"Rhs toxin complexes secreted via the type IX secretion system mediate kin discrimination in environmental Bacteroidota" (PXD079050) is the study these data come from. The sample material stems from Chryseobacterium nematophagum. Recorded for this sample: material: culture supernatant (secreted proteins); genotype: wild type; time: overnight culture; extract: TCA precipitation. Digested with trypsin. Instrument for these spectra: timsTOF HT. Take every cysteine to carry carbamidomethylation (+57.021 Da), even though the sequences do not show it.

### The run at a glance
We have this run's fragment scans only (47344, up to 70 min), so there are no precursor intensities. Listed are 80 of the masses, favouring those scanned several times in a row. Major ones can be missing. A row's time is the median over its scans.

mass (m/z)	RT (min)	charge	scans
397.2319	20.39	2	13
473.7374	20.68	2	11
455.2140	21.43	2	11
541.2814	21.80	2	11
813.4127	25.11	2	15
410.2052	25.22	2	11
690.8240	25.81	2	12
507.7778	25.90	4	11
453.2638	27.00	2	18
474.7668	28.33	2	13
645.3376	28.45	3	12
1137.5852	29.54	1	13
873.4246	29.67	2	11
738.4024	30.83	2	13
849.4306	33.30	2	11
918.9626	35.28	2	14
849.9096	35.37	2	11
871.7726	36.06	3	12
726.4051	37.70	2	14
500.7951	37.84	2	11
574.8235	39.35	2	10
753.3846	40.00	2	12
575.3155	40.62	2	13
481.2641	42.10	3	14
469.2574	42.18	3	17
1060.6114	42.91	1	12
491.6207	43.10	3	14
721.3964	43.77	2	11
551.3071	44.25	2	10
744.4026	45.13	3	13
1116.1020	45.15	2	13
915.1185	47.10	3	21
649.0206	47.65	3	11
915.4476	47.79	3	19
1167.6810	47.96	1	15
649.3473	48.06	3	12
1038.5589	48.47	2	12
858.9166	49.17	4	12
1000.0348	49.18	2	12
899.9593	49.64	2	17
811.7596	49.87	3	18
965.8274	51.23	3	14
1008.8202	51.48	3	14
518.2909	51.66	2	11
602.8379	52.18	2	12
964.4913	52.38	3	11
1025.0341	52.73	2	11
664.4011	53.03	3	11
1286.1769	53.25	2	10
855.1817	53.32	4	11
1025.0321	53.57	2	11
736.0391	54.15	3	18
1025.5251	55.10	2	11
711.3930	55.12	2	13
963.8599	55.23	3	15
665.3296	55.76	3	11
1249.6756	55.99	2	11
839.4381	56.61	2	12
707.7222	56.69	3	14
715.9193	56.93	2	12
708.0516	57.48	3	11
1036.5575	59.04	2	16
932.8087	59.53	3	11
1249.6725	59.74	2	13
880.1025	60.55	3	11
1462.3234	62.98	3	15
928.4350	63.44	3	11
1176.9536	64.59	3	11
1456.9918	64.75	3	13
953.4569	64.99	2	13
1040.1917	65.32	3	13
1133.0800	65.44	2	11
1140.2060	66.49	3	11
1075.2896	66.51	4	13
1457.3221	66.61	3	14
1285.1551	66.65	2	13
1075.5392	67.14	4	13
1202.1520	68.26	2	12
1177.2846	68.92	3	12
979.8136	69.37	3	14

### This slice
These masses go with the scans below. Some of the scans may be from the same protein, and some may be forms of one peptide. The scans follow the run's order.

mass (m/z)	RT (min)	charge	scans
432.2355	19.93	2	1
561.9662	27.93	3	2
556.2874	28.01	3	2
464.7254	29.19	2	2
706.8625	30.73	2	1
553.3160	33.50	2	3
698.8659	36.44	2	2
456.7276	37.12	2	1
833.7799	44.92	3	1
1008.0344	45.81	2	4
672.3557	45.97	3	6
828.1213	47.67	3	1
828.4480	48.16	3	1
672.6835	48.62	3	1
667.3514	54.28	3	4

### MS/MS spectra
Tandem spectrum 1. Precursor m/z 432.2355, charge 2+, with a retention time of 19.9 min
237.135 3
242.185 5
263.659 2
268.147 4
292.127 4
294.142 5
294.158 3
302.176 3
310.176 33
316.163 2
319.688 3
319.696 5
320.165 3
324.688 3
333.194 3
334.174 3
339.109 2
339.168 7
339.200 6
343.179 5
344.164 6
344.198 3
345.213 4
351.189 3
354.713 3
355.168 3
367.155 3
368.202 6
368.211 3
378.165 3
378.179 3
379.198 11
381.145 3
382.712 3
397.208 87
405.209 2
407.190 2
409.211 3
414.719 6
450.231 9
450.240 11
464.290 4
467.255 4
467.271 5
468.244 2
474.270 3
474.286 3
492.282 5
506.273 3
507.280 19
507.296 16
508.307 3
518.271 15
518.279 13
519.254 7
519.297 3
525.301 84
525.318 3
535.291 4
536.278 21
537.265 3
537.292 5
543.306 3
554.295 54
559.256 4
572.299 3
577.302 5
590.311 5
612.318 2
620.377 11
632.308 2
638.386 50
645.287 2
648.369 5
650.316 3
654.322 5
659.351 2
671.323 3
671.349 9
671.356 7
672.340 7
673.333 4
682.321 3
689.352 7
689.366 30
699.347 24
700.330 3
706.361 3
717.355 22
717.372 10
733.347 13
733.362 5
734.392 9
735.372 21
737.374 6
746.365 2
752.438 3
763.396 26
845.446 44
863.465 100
Assignments:
mz,ion
863.465,p
397.208,y3
525.301,y4
554.295,b5
638.386,y5
310.176,y2
689.366,a6
699.347,b6-H2O
717.355,b6
536.278,b5-H2O
507.296,y4-H2O
379.198,y3-H2O
620.377,y5-H2O
450.231,b4-NH3
339.168,b3
368.202,y6-NH3(2+)
319.696,y5(2+)
242.185,int(LK)
492.282,int(LKSY)
467.255,b4
752.438,y6
700.330,b6-NH3
537.265,b5-NH3
Putative peptide: [Gln->pyro-Glu]-QNLKSYK [99%]
Source protein: T9SS C-terminal target domain-containing protein (D1632_13610, A0A3M7L9H3)

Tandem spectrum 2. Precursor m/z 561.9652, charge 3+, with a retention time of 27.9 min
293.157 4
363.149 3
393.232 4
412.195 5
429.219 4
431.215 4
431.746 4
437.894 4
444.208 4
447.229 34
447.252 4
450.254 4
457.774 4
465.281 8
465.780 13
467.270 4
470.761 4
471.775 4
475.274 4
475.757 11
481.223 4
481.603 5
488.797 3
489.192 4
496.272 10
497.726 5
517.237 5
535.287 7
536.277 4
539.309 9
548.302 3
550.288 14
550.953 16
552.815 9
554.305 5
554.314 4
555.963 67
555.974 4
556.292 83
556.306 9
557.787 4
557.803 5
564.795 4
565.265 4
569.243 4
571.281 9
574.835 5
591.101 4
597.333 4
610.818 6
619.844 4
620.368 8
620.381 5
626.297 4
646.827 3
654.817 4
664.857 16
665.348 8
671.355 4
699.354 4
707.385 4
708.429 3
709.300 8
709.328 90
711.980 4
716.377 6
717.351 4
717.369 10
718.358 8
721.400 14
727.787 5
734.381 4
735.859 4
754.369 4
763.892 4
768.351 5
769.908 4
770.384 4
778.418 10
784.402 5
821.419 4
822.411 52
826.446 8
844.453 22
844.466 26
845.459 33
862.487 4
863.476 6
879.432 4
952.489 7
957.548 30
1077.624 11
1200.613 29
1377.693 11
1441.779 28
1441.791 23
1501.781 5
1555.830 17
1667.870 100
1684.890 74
Assignments:
mz,ion
709.328,y6
556.292,p-NH3(3+)
555.963,p-H2O(3+)
822.411,y7
447.229,y4
845.459,b7-NH3
957.548,b8-H2O
1200.613,y10
1441.779,y12
844.466,b7-H2O
1555.830,y13
664.857,y11(2+)
721.400,y12(2+)
475.757,y8(2+)
778.418,y13(2+)
552.815,b9-H2O(2+)
718.358,b12-NH3(2+)
716.377,b6-H2O
610.818,b10-NH3(2+)
862.487,b7
429.219,y4-H2O
467.270,b4-NH3
717.351,b6-NH3
431.746,b7(2+)
734.381,b6
769.908,y13-NH3(2+)
Putative peptide: QNLKSYKIFDQSGR [99%]
Source protein: T9SS C-terminal target domain-containing protein (D1632_13610, A0A3M7L9H3)

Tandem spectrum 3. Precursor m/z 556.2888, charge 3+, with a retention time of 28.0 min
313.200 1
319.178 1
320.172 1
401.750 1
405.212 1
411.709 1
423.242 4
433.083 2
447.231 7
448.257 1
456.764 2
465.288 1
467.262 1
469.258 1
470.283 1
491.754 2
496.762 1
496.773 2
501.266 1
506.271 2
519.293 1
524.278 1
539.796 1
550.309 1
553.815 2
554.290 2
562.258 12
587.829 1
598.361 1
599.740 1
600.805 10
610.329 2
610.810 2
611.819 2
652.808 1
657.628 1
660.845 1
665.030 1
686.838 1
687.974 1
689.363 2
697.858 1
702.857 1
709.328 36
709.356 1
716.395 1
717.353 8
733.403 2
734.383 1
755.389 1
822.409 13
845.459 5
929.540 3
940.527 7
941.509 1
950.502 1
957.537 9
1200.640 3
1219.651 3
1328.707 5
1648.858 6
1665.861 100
Compared with scan 2, this peptide measures about 17.03 Da lighter. The peaks in common include scan 2's y4, y6 and y7. Shifted by that mass: that scan's b6 to 717.353, b7 to 845.459.
Assignments:
mz,ion
709.328,y6
822.409,y7
562.258,y5
600.805,y10(2+)
717.353,b6
940.527,b8-H2O
447.231,y4
845.459,b7
1328.707,y11
554.290,b5
610.810,b10(2+)
689.363,a6
950.502,y8
941.509,b8-NH3
319.178,y3
467.262,b4
411.709,y7(2+)
709.356,b12-H2O(2+)
Putative peptide: [Gln->pyro-Glu]-QNLKSYKIFDQSGR [99%]
Source protein: T9SS C-terminal target domain-containing protein (D1632_13610, A0A3M7L9H3)

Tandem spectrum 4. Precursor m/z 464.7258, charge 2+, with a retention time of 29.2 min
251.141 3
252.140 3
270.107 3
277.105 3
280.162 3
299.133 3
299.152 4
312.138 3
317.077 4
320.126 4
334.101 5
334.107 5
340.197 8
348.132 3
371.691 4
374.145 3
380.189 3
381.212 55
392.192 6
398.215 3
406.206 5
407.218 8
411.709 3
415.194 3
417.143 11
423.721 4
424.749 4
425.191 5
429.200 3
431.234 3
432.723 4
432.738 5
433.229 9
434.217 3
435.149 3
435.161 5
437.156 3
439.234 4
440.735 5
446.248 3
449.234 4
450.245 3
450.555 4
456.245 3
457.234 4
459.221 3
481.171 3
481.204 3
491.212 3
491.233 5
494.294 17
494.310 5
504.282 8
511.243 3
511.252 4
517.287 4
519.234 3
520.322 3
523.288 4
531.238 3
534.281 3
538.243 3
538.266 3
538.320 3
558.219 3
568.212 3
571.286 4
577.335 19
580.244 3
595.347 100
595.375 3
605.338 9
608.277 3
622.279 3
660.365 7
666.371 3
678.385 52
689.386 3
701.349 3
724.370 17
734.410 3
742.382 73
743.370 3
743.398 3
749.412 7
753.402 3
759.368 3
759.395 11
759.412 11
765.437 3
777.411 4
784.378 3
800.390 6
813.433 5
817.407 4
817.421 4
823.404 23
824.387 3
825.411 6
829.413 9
Assignments:
mz,ion
595.347,y5
742.382,y6
381.212,y3
678.385,y6-CH4SO
577.335,y5-H2O
724.370,y6-H2O
494.294,y4
417.143,b4-H2O
407.218,y7(2+)
813.433,y7
334.107,b3
320.126,int(AM[Oxidation]T)
432.723,p-CH4SO(2+)
371.691,y6(2+)
270.107,b3-CH4SO
398.215,y7-H2O(2+)
435.149,b4
Putative peptide: DAM[Oxidation]TIFSK [99%]
Source protein: T9SS C-terminal target domain-containing protein (D1632_13610, A0A3M7L9H3)

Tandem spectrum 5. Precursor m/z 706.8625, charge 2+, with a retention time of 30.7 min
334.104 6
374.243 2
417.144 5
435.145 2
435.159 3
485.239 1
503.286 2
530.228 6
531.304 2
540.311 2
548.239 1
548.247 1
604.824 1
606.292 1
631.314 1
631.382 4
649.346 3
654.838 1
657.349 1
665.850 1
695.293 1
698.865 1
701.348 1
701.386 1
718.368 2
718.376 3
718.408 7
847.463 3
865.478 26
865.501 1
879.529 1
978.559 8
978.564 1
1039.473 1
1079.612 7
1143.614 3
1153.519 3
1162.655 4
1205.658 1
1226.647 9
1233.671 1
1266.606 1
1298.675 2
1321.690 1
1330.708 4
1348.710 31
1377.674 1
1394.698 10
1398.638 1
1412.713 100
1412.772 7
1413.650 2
Relative to scan 4, the neutral mass is about 484.27 Da heavier. The peaks in common include that scan's b3 and b4. Moved by the same mass, divided by the ion's charge: that scan's y3 to 865.478 (y7 here), y4 to 978.564 (y8 here), y5 to 1079.612 (y9 here), y6 to 1226.647 (y10 here), y7(2+) to 649.346 (y11(2+) here).
Assignments:
mz,ion
1412.713,p
865.478,y7
1226.647,y10
718.408,y6
1079.612,y9
530.228,b5-H2O
334.104,b3
417.144,b4-H2O
1162.655,y10-CH4SO
631.382,y5
1153.519,b10
435.159,b4
649.346,y11(2+)
847.463,y7-H2O
540.311,y9(2+)
503.286,y4
531.304,y9-H2O(2+)
374.243,y3
1039.473,b9
701.386,y6-NH3
978.564,y8
604.824,y10-H2O(2+)
548.239,b5
631.314,b6-CH4SO
1266.606,b11
Putative peptide: DAM[Oxidation]TIFSKQ[Deamidated]NLK [98%]
Source protein: T9SS C-terminal target domain-containing protein (D1632_13610, A0A3M7L9H3)

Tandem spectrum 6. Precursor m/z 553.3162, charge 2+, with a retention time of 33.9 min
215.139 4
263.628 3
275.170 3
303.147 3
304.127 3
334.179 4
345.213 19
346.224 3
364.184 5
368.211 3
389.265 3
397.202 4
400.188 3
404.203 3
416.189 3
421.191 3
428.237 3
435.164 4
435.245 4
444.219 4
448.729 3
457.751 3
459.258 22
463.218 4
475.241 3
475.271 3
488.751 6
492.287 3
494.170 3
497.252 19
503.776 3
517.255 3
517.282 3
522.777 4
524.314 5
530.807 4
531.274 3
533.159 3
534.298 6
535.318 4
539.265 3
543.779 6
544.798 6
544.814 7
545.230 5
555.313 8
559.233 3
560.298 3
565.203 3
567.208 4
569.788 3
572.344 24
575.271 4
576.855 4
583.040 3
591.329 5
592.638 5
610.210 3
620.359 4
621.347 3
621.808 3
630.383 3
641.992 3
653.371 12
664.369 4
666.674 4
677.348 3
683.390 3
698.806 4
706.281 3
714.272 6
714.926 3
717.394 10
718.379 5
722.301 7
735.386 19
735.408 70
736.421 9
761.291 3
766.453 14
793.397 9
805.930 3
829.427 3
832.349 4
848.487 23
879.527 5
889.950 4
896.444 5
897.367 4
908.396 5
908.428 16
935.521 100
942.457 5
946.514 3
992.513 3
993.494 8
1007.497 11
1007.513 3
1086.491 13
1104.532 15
Assignments:
mz,ion
935.521,y8
735.408,y6
572.344,y5
848.487,y7
459.258,y4
345.213,y3
717.394,y6-H2O
555.313,y5-NH3
544.798,p-NH3(2+)
534.298,b5
718.379,y6-NH3
368.211,y6(2+)
Putative peptide: AVSIYLNPTK [99%]
Source protein: T9SS C-terminal target domain-containing protein (D1632_13610, A0A3M7L9H3)

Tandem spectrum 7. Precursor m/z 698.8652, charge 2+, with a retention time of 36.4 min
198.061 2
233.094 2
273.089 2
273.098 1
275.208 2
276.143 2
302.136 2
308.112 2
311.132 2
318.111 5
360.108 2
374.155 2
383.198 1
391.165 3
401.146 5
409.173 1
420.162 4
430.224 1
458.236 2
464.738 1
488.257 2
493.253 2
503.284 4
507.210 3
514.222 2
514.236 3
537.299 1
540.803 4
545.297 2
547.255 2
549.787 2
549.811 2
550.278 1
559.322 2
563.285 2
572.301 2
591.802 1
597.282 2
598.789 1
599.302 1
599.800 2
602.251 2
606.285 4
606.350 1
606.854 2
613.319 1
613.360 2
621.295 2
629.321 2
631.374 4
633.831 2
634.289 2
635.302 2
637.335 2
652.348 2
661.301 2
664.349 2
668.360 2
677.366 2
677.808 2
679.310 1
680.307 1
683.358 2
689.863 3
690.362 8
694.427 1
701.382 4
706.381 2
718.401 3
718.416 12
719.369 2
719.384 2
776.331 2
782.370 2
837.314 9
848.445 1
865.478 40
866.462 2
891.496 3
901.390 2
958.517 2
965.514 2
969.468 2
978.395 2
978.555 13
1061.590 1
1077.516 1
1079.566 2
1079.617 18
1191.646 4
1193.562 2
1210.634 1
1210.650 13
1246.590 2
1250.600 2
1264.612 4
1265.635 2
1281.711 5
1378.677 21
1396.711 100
Relative to scan 5, the neutral mass is about 15.99 Da lighter. The peaks in common include that scan's y4, y5, y6, y7, y8 and y9. Moved by the same mass: scan 5's b3 to 318.111, b11 to 1250.600, y10 to 1210.650.
Assignments:
mz,ion
1396.711,p
865.478,y7
1079.617,y9
978.555,y8
1210.650,y10
718.416,y6
401.146,b4-H2O
318.111,b3
1281.711,y11
503.284,y4
631.374,y5
701.382,y6-NH3
689.863,p-H2O(2+)
514.236,b5-H2O
661.301,b6-H2O
1250.600,b11
1061.590,y9-H2O
679.310,b6
848.445,y7-NH3
Putative peptide: DAMTIFSKQ[Deamidated]NLK [85%]; else DAMTIFSKQN[Deamidated]LK [10%]
Source protein: T9SS C-terminal target domain-containing protein (D1632_13610, A0A3M7L9H3)

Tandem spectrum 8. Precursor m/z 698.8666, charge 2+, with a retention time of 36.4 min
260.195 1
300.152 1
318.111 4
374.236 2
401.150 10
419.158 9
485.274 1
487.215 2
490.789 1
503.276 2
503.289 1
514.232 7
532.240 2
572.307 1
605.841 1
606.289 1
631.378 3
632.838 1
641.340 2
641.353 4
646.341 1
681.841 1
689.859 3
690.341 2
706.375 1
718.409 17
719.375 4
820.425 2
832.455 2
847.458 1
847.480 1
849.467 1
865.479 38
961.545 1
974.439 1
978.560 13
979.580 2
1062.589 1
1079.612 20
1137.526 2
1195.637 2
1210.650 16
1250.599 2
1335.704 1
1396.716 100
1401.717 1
The same precursor as scan 7 and at about the same time. Recurring here: scan 7's b11, y4, y5, y6, y7, y8, y9 and y10.
Assignments:
mz,ion
1396.716,p
865.479,y7
1079.612,y9
718.409,y6
1210.650,y10
978.560,y8
401.150,b4-H2O
419.158,b4
514.232,b5-H2O
318.111,b3
641.353,y11(2+)
689.859,p-H2O(2+)
631.378,y5
532.240,b5
503.276,y4
1250.599,b11
1137.526,b10
374.236,y3
690.341,p-NH3(2+)
1062.589,y9-NH3
485.274,y4-H2O
260.195,y2
847.458,y7-H2O
961.545,y8-NH3
632.838,y11-NH3(2+)
Putative peptide: DAMTIFSKQ[Deamidated]NLK [90%]; else DAMTIFSKQN[Deamidated]LK [5%]
Source protein: T9SS C-terminal target domain-containing protein (D1632_13610, A0A3M7L9H3)

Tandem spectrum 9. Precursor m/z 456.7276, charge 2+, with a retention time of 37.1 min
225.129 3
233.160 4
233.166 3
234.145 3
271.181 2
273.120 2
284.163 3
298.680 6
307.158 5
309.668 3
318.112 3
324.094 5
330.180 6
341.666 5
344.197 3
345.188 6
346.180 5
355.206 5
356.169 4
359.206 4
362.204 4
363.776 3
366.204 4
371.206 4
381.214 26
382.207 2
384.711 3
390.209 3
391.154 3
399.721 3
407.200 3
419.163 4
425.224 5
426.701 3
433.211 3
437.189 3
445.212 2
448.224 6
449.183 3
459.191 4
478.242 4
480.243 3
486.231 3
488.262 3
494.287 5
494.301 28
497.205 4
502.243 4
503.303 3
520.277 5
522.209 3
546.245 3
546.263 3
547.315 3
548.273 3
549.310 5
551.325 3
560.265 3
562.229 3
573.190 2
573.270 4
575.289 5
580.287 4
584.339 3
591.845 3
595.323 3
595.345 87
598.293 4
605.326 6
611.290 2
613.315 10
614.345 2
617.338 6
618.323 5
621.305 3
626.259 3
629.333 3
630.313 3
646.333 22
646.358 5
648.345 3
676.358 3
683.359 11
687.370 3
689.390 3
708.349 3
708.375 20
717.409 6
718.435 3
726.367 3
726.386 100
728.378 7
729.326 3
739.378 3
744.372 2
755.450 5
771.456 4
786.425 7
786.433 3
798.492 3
Against scan 4, the neutral mass is about 16.00 Da lighter. The peaks in common include scan 4's y3, y4 and y5. Moved by the same mass: scan 4's b3 to 318.112, b4 to 419.163, y6 to 726.386.
Assignments:
mz,ion
726.386,y6
595.345,y5
494.301,y4
381.214,y3
708.375,y6-H2O
346.180,int(MTI)
419.163,b4
318.112,b3
390.209,y7-H2O(2+)
234.145,y2
Putative peptide: DAMTIFSK [99%]
Source protein: T9SS C-terminal target domain-containing protein (D1632_13610, A0A3M7L9H3)

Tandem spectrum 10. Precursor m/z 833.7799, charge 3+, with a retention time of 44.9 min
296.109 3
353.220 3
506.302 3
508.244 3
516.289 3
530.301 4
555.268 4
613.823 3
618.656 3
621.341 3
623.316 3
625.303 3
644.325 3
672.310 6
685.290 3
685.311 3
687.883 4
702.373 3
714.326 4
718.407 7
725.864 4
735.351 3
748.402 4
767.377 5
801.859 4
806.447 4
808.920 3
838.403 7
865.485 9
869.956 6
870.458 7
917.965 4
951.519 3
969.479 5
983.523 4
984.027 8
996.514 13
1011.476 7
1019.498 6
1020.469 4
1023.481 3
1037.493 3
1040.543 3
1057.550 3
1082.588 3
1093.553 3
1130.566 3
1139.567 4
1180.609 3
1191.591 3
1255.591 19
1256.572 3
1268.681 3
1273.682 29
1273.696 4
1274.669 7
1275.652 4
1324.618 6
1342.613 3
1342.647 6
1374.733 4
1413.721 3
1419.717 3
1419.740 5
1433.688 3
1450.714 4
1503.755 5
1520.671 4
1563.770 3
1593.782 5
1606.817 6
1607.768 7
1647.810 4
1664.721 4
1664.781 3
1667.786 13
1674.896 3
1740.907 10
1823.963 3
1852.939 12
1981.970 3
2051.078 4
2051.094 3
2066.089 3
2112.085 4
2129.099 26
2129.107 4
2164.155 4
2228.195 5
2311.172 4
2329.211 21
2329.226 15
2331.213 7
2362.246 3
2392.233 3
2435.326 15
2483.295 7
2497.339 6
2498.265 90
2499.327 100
Assignments:
mz,ion
2499.327,p
1273.682,b12
2129.099,y18
2329.211,y20
1852.939,y16
865.485,y7
984.027,y17(2+) 13C
870.458,y15(2+) 13C
718.407,y6
869.956,y15(2+)
1503.755,b14-H2O
983.523,y17(2+)
2112.085,y18-NH3
917.965,y16-H2O(2+)
2311.172,y20-H2O
1674.896,y15-CH4SO
808.920,b15-H2O(2+)
613.823,y10(2+)
353.220,b4-H2O
951.519,y17-CH4SO(2+)
516.289,b5-H2O
Putative peptide: AVSIYLNPTKDAM[Oxidation]TIFSKQ[Deamidated]NLK [35%]; else AVSIYLNPTKDAM[Oxidation]TIFSKQN[Deamidated]LK [15%]
Source protein: T9SS C-terminal target domain-containing protein (D1632_13610, A0A3M7L9H3), if the peptide is right

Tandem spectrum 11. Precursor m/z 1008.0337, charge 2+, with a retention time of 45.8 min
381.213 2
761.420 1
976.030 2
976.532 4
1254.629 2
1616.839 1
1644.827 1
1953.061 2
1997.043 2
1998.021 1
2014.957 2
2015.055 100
Assignments:
mz,ion
2015.055,p
976.532,p-CH4SO(2+) 13C
976.030,p-CH4SO(2+)
381.213,y3
1254.629,y11
1644.827,y14
761.420,b7
1616.839,b15-H2O
Putative peptide: AVSIYLNPTKDAM[Oxidation]TIFSK [60%]
Source protein: T9SS C-terminal target domain-containing protein (D1632_13610, A0A3M7L9H3), if the peptide is right

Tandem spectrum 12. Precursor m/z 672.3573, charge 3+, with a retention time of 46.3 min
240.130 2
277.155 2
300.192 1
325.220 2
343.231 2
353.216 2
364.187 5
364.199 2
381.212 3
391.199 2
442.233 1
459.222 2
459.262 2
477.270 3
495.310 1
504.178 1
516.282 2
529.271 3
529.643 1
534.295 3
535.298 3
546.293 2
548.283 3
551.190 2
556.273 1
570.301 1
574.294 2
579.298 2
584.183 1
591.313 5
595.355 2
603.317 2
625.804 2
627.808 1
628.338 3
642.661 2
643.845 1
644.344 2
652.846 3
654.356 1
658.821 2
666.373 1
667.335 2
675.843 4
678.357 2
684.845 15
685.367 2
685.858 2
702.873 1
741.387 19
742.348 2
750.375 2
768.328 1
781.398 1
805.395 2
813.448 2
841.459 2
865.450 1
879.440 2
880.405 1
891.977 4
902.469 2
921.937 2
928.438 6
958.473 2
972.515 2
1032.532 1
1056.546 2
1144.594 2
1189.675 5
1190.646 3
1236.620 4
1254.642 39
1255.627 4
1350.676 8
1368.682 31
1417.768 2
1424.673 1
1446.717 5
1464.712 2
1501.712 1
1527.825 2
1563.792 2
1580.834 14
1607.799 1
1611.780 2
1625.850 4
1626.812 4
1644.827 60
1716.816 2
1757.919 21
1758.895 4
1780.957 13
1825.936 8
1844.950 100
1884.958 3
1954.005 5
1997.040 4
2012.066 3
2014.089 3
Relative to scan 6, the neutral mass is about 909.43 Da heavier. Recurring here: scan 6's b5. Moved by the same mass: that scan's y3 to 1254.642 (y11 here), y4 to 1368.682 (y12 here), y6 to 1644.827 (y14 here), y7 to 1757.919 (y15 here), y8 to 1844.950 (y16 here).
Assignments:
mz,ion
1844.950,y16
1644.827,y14
1254.642,y11
1368.682,y12
1757.919,y15
741.387,y13(2+)
684.845,y12(2+)
1580.834,y14-CH4SO
1780.957,y16-CH4SO
1350.676,y12-H2O
928.438,y8
364.187,y3-NH3
675.843,y12-H2O(2+)
1236.620,y11-H2O
1626.812,y14-H2O
381.212,y3
652.846,y12-CH4SO(2+)
1190.646,y11-CH4SO
477.270,y4-NH3
628.338,b12-H2O(2+)
535.298,b10-H2O(2+)
534.295,b5
391.199,int(YLN)
1417.768,y13-CH4SO
516.282,b5-H2O
841.459,b8-NH3
1056.546,y9
595.355,y5
972.515,y17(2+)
579.298,y10(2+)
277.155,int(IY)
353.216,b4-H2O
570.301,y10-H2O(2+)
300.192,int(VSI)
442.233,int(PTKD)
Putative peptide: AVSIYLNPTKDAM[Oxidation]TIFSK [99%]
Source protein: T9SS C-terminal target domain-containing protein (D1632_13610, A0A3M7L9H3)

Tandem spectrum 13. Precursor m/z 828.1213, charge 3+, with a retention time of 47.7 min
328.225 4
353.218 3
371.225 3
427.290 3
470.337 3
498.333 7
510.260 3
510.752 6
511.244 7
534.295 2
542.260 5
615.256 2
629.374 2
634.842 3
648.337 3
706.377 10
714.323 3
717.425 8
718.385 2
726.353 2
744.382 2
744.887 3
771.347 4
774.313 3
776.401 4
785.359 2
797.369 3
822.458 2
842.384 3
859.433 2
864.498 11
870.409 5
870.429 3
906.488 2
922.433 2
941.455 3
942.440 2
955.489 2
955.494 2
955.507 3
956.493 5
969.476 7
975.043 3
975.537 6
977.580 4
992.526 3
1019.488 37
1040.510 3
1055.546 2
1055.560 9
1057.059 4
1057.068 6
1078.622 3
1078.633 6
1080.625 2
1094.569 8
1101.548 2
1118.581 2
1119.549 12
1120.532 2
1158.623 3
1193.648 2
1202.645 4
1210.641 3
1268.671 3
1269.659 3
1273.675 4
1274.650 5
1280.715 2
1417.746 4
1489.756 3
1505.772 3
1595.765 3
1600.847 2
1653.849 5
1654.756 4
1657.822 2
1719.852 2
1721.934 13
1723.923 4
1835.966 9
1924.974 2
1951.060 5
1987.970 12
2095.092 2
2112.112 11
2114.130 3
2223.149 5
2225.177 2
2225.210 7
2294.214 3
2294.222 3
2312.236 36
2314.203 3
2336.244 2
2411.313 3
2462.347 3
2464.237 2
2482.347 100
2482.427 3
Against scan 6, the neutral mass is about 1376.72 Da heavier. The peaks in common include that scan's b5. Moved by the same mass: scan 6's y3 to 1721.934 (y15 here), y4 to 1835.966 (y16 here), y6 to 2112.112 (y18 here), y7 to 2225.210 (y19 here), y8 to 2312.236 (y20 here).
Assignments:
mz,ion
2482.347,p
2312.236,y20
1721.934,y15
2112.112,y18
864.498,y7
1835.966,y16
717.425,y6
2225.210,y19
975.537,y17(2+) 13C
2223.149,b20
977.580,y8
1273.675,b12
1202.645,b11
2411.313,y21
353.218,b4-H2O
744.887,b14-NH3(2+)
2294.222,y20-H2O
371.225,b4
975.043,y17(2+)
1078.622,y9
1505.772,b14
822.458,p-NH3(3+)
629.374,b6-H2O
2095.092,y18-NH3
1280.715,y11
534.295,b5
1600.847,b15-H2O
2336.244,b21
Putative peptide: AVSIYLNPTKDAMTIFSKQNLK [99%]
Source protein: T9SS C-terminal target domain-containing protein (D1632_13610, A0A3M7L9H3)
Apparently also in the isolation window: TLIVAPQTAGCVGVVPM[Oxidation]QCLQVK (3+), giving b3 328.225, b4 427.290, b5 498.333, b13 1268.671, y18 1987.970

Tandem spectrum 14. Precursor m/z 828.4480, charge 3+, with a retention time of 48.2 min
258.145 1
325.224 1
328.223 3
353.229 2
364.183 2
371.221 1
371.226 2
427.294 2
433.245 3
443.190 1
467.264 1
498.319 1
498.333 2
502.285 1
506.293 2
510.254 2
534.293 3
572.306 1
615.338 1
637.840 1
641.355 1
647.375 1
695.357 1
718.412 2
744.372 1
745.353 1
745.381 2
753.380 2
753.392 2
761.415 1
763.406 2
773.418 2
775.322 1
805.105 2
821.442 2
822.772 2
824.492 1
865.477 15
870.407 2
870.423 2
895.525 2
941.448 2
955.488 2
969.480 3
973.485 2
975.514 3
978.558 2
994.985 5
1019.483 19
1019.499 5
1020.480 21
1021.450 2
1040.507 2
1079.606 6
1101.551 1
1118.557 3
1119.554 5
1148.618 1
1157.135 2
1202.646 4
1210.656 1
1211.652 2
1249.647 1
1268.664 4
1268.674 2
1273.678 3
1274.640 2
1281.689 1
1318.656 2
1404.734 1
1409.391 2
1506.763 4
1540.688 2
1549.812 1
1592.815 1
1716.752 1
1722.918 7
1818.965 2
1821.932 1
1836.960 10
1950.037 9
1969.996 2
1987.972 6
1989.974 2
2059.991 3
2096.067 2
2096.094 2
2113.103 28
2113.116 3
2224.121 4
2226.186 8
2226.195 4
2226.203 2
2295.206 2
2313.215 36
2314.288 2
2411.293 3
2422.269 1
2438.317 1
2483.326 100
Against scan 13, this peptide measures about 0.98 Da heavier. Shared peaks include that scan's b4, b5, b11 and b12. Shifted by that mass: scan 13's b20 to 2224.121, y6 to 718.412, y7 to 865.477, y8 to 978.558, y9 to 1079.606.
Assignments:
mz,ion
2483.326,p
2313.215,y20
2113.103,y18
865.477,y7
1836.960,y16
1950.037,y17
2226.186,y19
1722.918,y15
1079.606,y9
2224.121,b20
1202.646,b11
975.514,y17(2+)
433.245,y7(2+)
1273.678,b12
534.293,b5
978.558,y8
2096.067,y18-NH3
718.412,y6
1818.965,y16-H2O
371.226,b4
2295.206,y20-H2O
753.392,b14(2+)
822.772,p-NH3(3+)
1148.618,y20-NH3(2+)
641.355,y11(2+)
258.145,b3
1281.689,y11
647.375,b6
744.372,b14-H2O(2+)
761.415,b7
1210.656,y10
1404.734,b13
Putative peptide: AVSIYLNPTKDAMTIFSKQ[Deamidated]NLK [60%]; else AVSIYLNPTKDAMTIFSKQN[Deamidated]LK [35%]
Source protein: T9SS C-terminal target domain-containing protein (D1632_13610, A0A3M7L9H3)

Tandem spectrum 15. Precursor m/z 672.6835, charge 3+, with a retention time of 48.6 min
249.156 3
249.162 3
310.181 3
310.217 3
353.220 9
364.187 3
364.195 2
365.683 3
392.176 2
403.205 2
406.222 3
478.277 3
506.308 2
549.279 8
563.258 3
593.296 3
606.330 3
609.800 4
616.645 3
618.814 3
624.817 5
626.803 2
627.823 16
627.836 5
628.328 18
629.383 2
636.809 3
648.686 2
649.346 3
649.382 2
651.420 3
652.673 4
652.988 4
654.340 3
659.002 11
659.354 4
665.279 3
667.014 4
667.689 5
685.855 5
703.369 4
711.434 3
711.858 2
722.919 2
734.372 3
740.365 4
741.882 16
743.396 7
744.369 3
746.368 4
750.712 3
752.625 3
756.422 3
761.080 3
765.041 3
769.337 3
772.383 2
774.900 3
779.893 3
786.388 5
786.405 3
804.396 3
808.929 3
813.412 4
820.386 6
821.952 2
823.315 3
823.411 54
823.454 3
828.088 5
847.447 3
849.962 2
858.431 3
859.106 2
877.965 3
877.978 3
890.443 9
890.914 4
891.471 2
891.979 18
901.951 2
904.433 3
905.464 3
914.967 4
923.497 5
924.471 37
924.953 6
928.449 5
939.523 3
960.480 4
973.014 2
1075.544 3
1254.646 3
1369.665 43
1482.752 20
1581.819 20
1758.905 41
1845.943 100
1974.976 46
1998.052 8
Against scan 12, the neutral mass is about 0.98 Da heavier. The peaks in common include scan 12's y8 and y11. Shifted by that mass, divided by the ion's charge: that scan's y12 to 1369.665, y13(2+) to 741.882, y15 to 1758.905, y16 to 1845.943, y17(2+) to 973.014.
Assignments:
mz,ion
1845.943,y16
823.411,y14(2+)
1369.665,y12
1758.905,y15
1482.752,y13
1581.819,y14-CH4SO
628.328,y11(2+) 13C
741.882,y13(2+)
627.823,y11(2+)
353.220,b4-H2O
928.449,y8
667.014,p-NH3(3+)
914.967,y16-NH3(2+)
813.412,y7
618.814,y11-H2O(2+)
364.187,y3-NH3
1254.646,y11
973.014,y17(2+)
Putative peptide: AVSIYLN[Deamidated]PTKDAM[Oxidation]TIFSK [99%]
Source protein: T9SS C-terminal target domain-containing protein (D1632_13610, A0A3M7L9H3)

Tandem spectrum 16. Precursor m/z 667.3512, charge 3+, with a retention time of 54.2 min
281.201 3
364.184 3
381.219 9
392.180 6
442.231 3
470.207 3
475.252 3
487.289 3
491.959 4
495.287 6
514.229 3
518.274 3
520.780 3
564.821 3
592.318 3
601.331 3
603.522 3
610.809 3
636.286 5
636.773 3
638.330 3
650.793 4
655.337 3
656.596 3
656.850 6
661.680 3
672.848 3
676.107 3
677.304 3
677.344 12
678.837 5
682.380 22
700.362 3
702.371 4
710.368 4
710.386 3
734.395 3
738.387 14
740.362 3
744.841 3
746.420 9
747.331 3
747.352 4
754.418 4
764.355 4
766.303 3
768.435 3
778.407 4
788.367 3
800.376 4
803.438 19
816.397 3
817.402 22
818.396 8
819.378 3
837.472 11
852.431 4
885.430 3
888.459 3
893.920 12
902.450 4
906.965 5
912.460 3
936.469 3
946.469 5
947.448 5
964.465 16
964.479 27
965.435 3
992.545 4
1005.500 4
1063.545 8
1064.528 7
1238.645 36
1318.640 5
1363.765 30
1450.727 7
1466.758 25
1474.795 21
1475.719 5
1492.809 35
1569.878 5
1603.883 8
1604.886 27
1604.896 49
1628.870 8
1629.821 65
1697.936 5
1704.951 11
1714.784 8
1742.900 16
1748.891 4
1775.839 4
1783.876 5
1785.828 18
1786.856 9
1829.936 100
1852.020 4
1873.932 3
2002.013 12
Relative to scan 15, the neutral mass is about 16.00 Da lighter. Moved by the same mass: that scan's y8 to 912.460, y11 to 1238.645, y13 to 1466.758, y15 to 1742.900, y16 to 1829.936.
Assignments:
mz,ion
1829.936,y16
1629.821,y14
1238.645,y11
1466.758,y13
1742.900,y15
677.344,y12(2+)
381.219,y3
392.180,int(YLN[Deamidated])
906.965,y16-NH3(2+)
1748.891,b16-H2O
912.460,y8
442.231,int(N[Deamidated]PTK)
520.780,y9(2+)
364.184,y3-NH3
661.680,p-NH3(3+)
Putative peptide: AVSIYLN[Deamidated]PTKDAMTIFSK [90%]
Source protein: T9SS C-terminal target domain-containing protein (D1632_13610, A0A3M7L9H3)

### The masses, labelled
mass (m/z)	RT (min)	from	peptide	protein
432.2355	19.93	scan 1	[Gln->pyro-Glu]-QNLKSYK	T9SS C-terminal target domain-containing protein (A0A3M7L9H3)
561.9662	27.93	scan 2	QNLKSYKIFDQSGR	T9SS C-terminal target domain-containing protein (A0A3M7L9H3)
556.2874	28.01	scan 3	[Gln->pyro-Glu]-QNLKSYKIFDQSGR	T9SS C-terminal target domain-containing protein (A0A3M7L9H3)
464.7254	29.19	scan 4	DAM[Oxidation]TIFSK	T9SS C-terminal target domain-containing protein (A0A3M7L9H3)
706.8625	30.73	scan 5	DAM[Oxidation]TIFSKQ[Deamidated]NLK	T9SS C-terminal target domain-containing protein (A0A3M7L9H3)
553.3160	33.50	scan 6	AVSIYLNPTK	T9SS C-terminal target domain-containing protein (A0A3M7L9H3)
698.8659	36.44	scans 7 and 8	DAMTIFSKQ[Deamidated]NLK (site uncertain)	T9SS C-terminal target domain-containing protein (A0A3M7L9H3)
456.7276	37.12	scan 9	DAMTIFSK	T9SS C-terminal target domain-containing protein (A0A3M7L9H3)
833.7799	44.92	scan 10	AVSIYLNPTKDAM[Oxidation]TIFSKQ[Deamidated]NLK (only a guess)	T9SS C-terminal target domain-containing protein (A0A3M7L9H3), if the peptide is right
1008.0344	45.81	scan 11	AVSIYLNPTKDAM[Oxidation]TIFSK (uncertain)	T9SS C-terminal target domain-containing protein (A0A3M7L9H3), if the peptide is right
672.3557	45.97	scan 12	AVSIYLNPTKDAM[Oxidation]TIFSK	T9SS C-terminal target domain-containing protein (A0A3M7L9H3)
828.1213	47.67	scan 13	AVSIYLNPTKDAMTIFSKQNLK	T9SS C-terminal target domain-containing protein (A0A3M7L9H3)
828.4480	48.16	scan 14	AVSIYLNPTKDAMTIFSKQ[Deamidated]NLK (site uncertain)	T9SS C-terminal target domain-containing protein (A0A3M7L9H3)
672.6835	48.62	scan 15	AVSIYLN[Deamidated]PTKDAM[Oxidation]TIFSK	T9SS C-terminal target domain-containing protein (A0A3M7L9H3)
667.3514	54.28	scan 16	AVSIYLN[Deamidated]PTKDAMTIFSK	T9SS C-terminal target domain-containing protein (A0A3M7L9H3)

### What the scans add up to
- Scans 1, 2, 3, 4, 5, 6, 7, 8, 9, 12, 13, 14, 15 and 16: 7 peptides of T9SS C-terminal target domain-containing protein (D1632_13610, A0A3M7L9H3). These scans cover residues 205-236 of its 278 residues. Scans 10 and 11 may belong here too.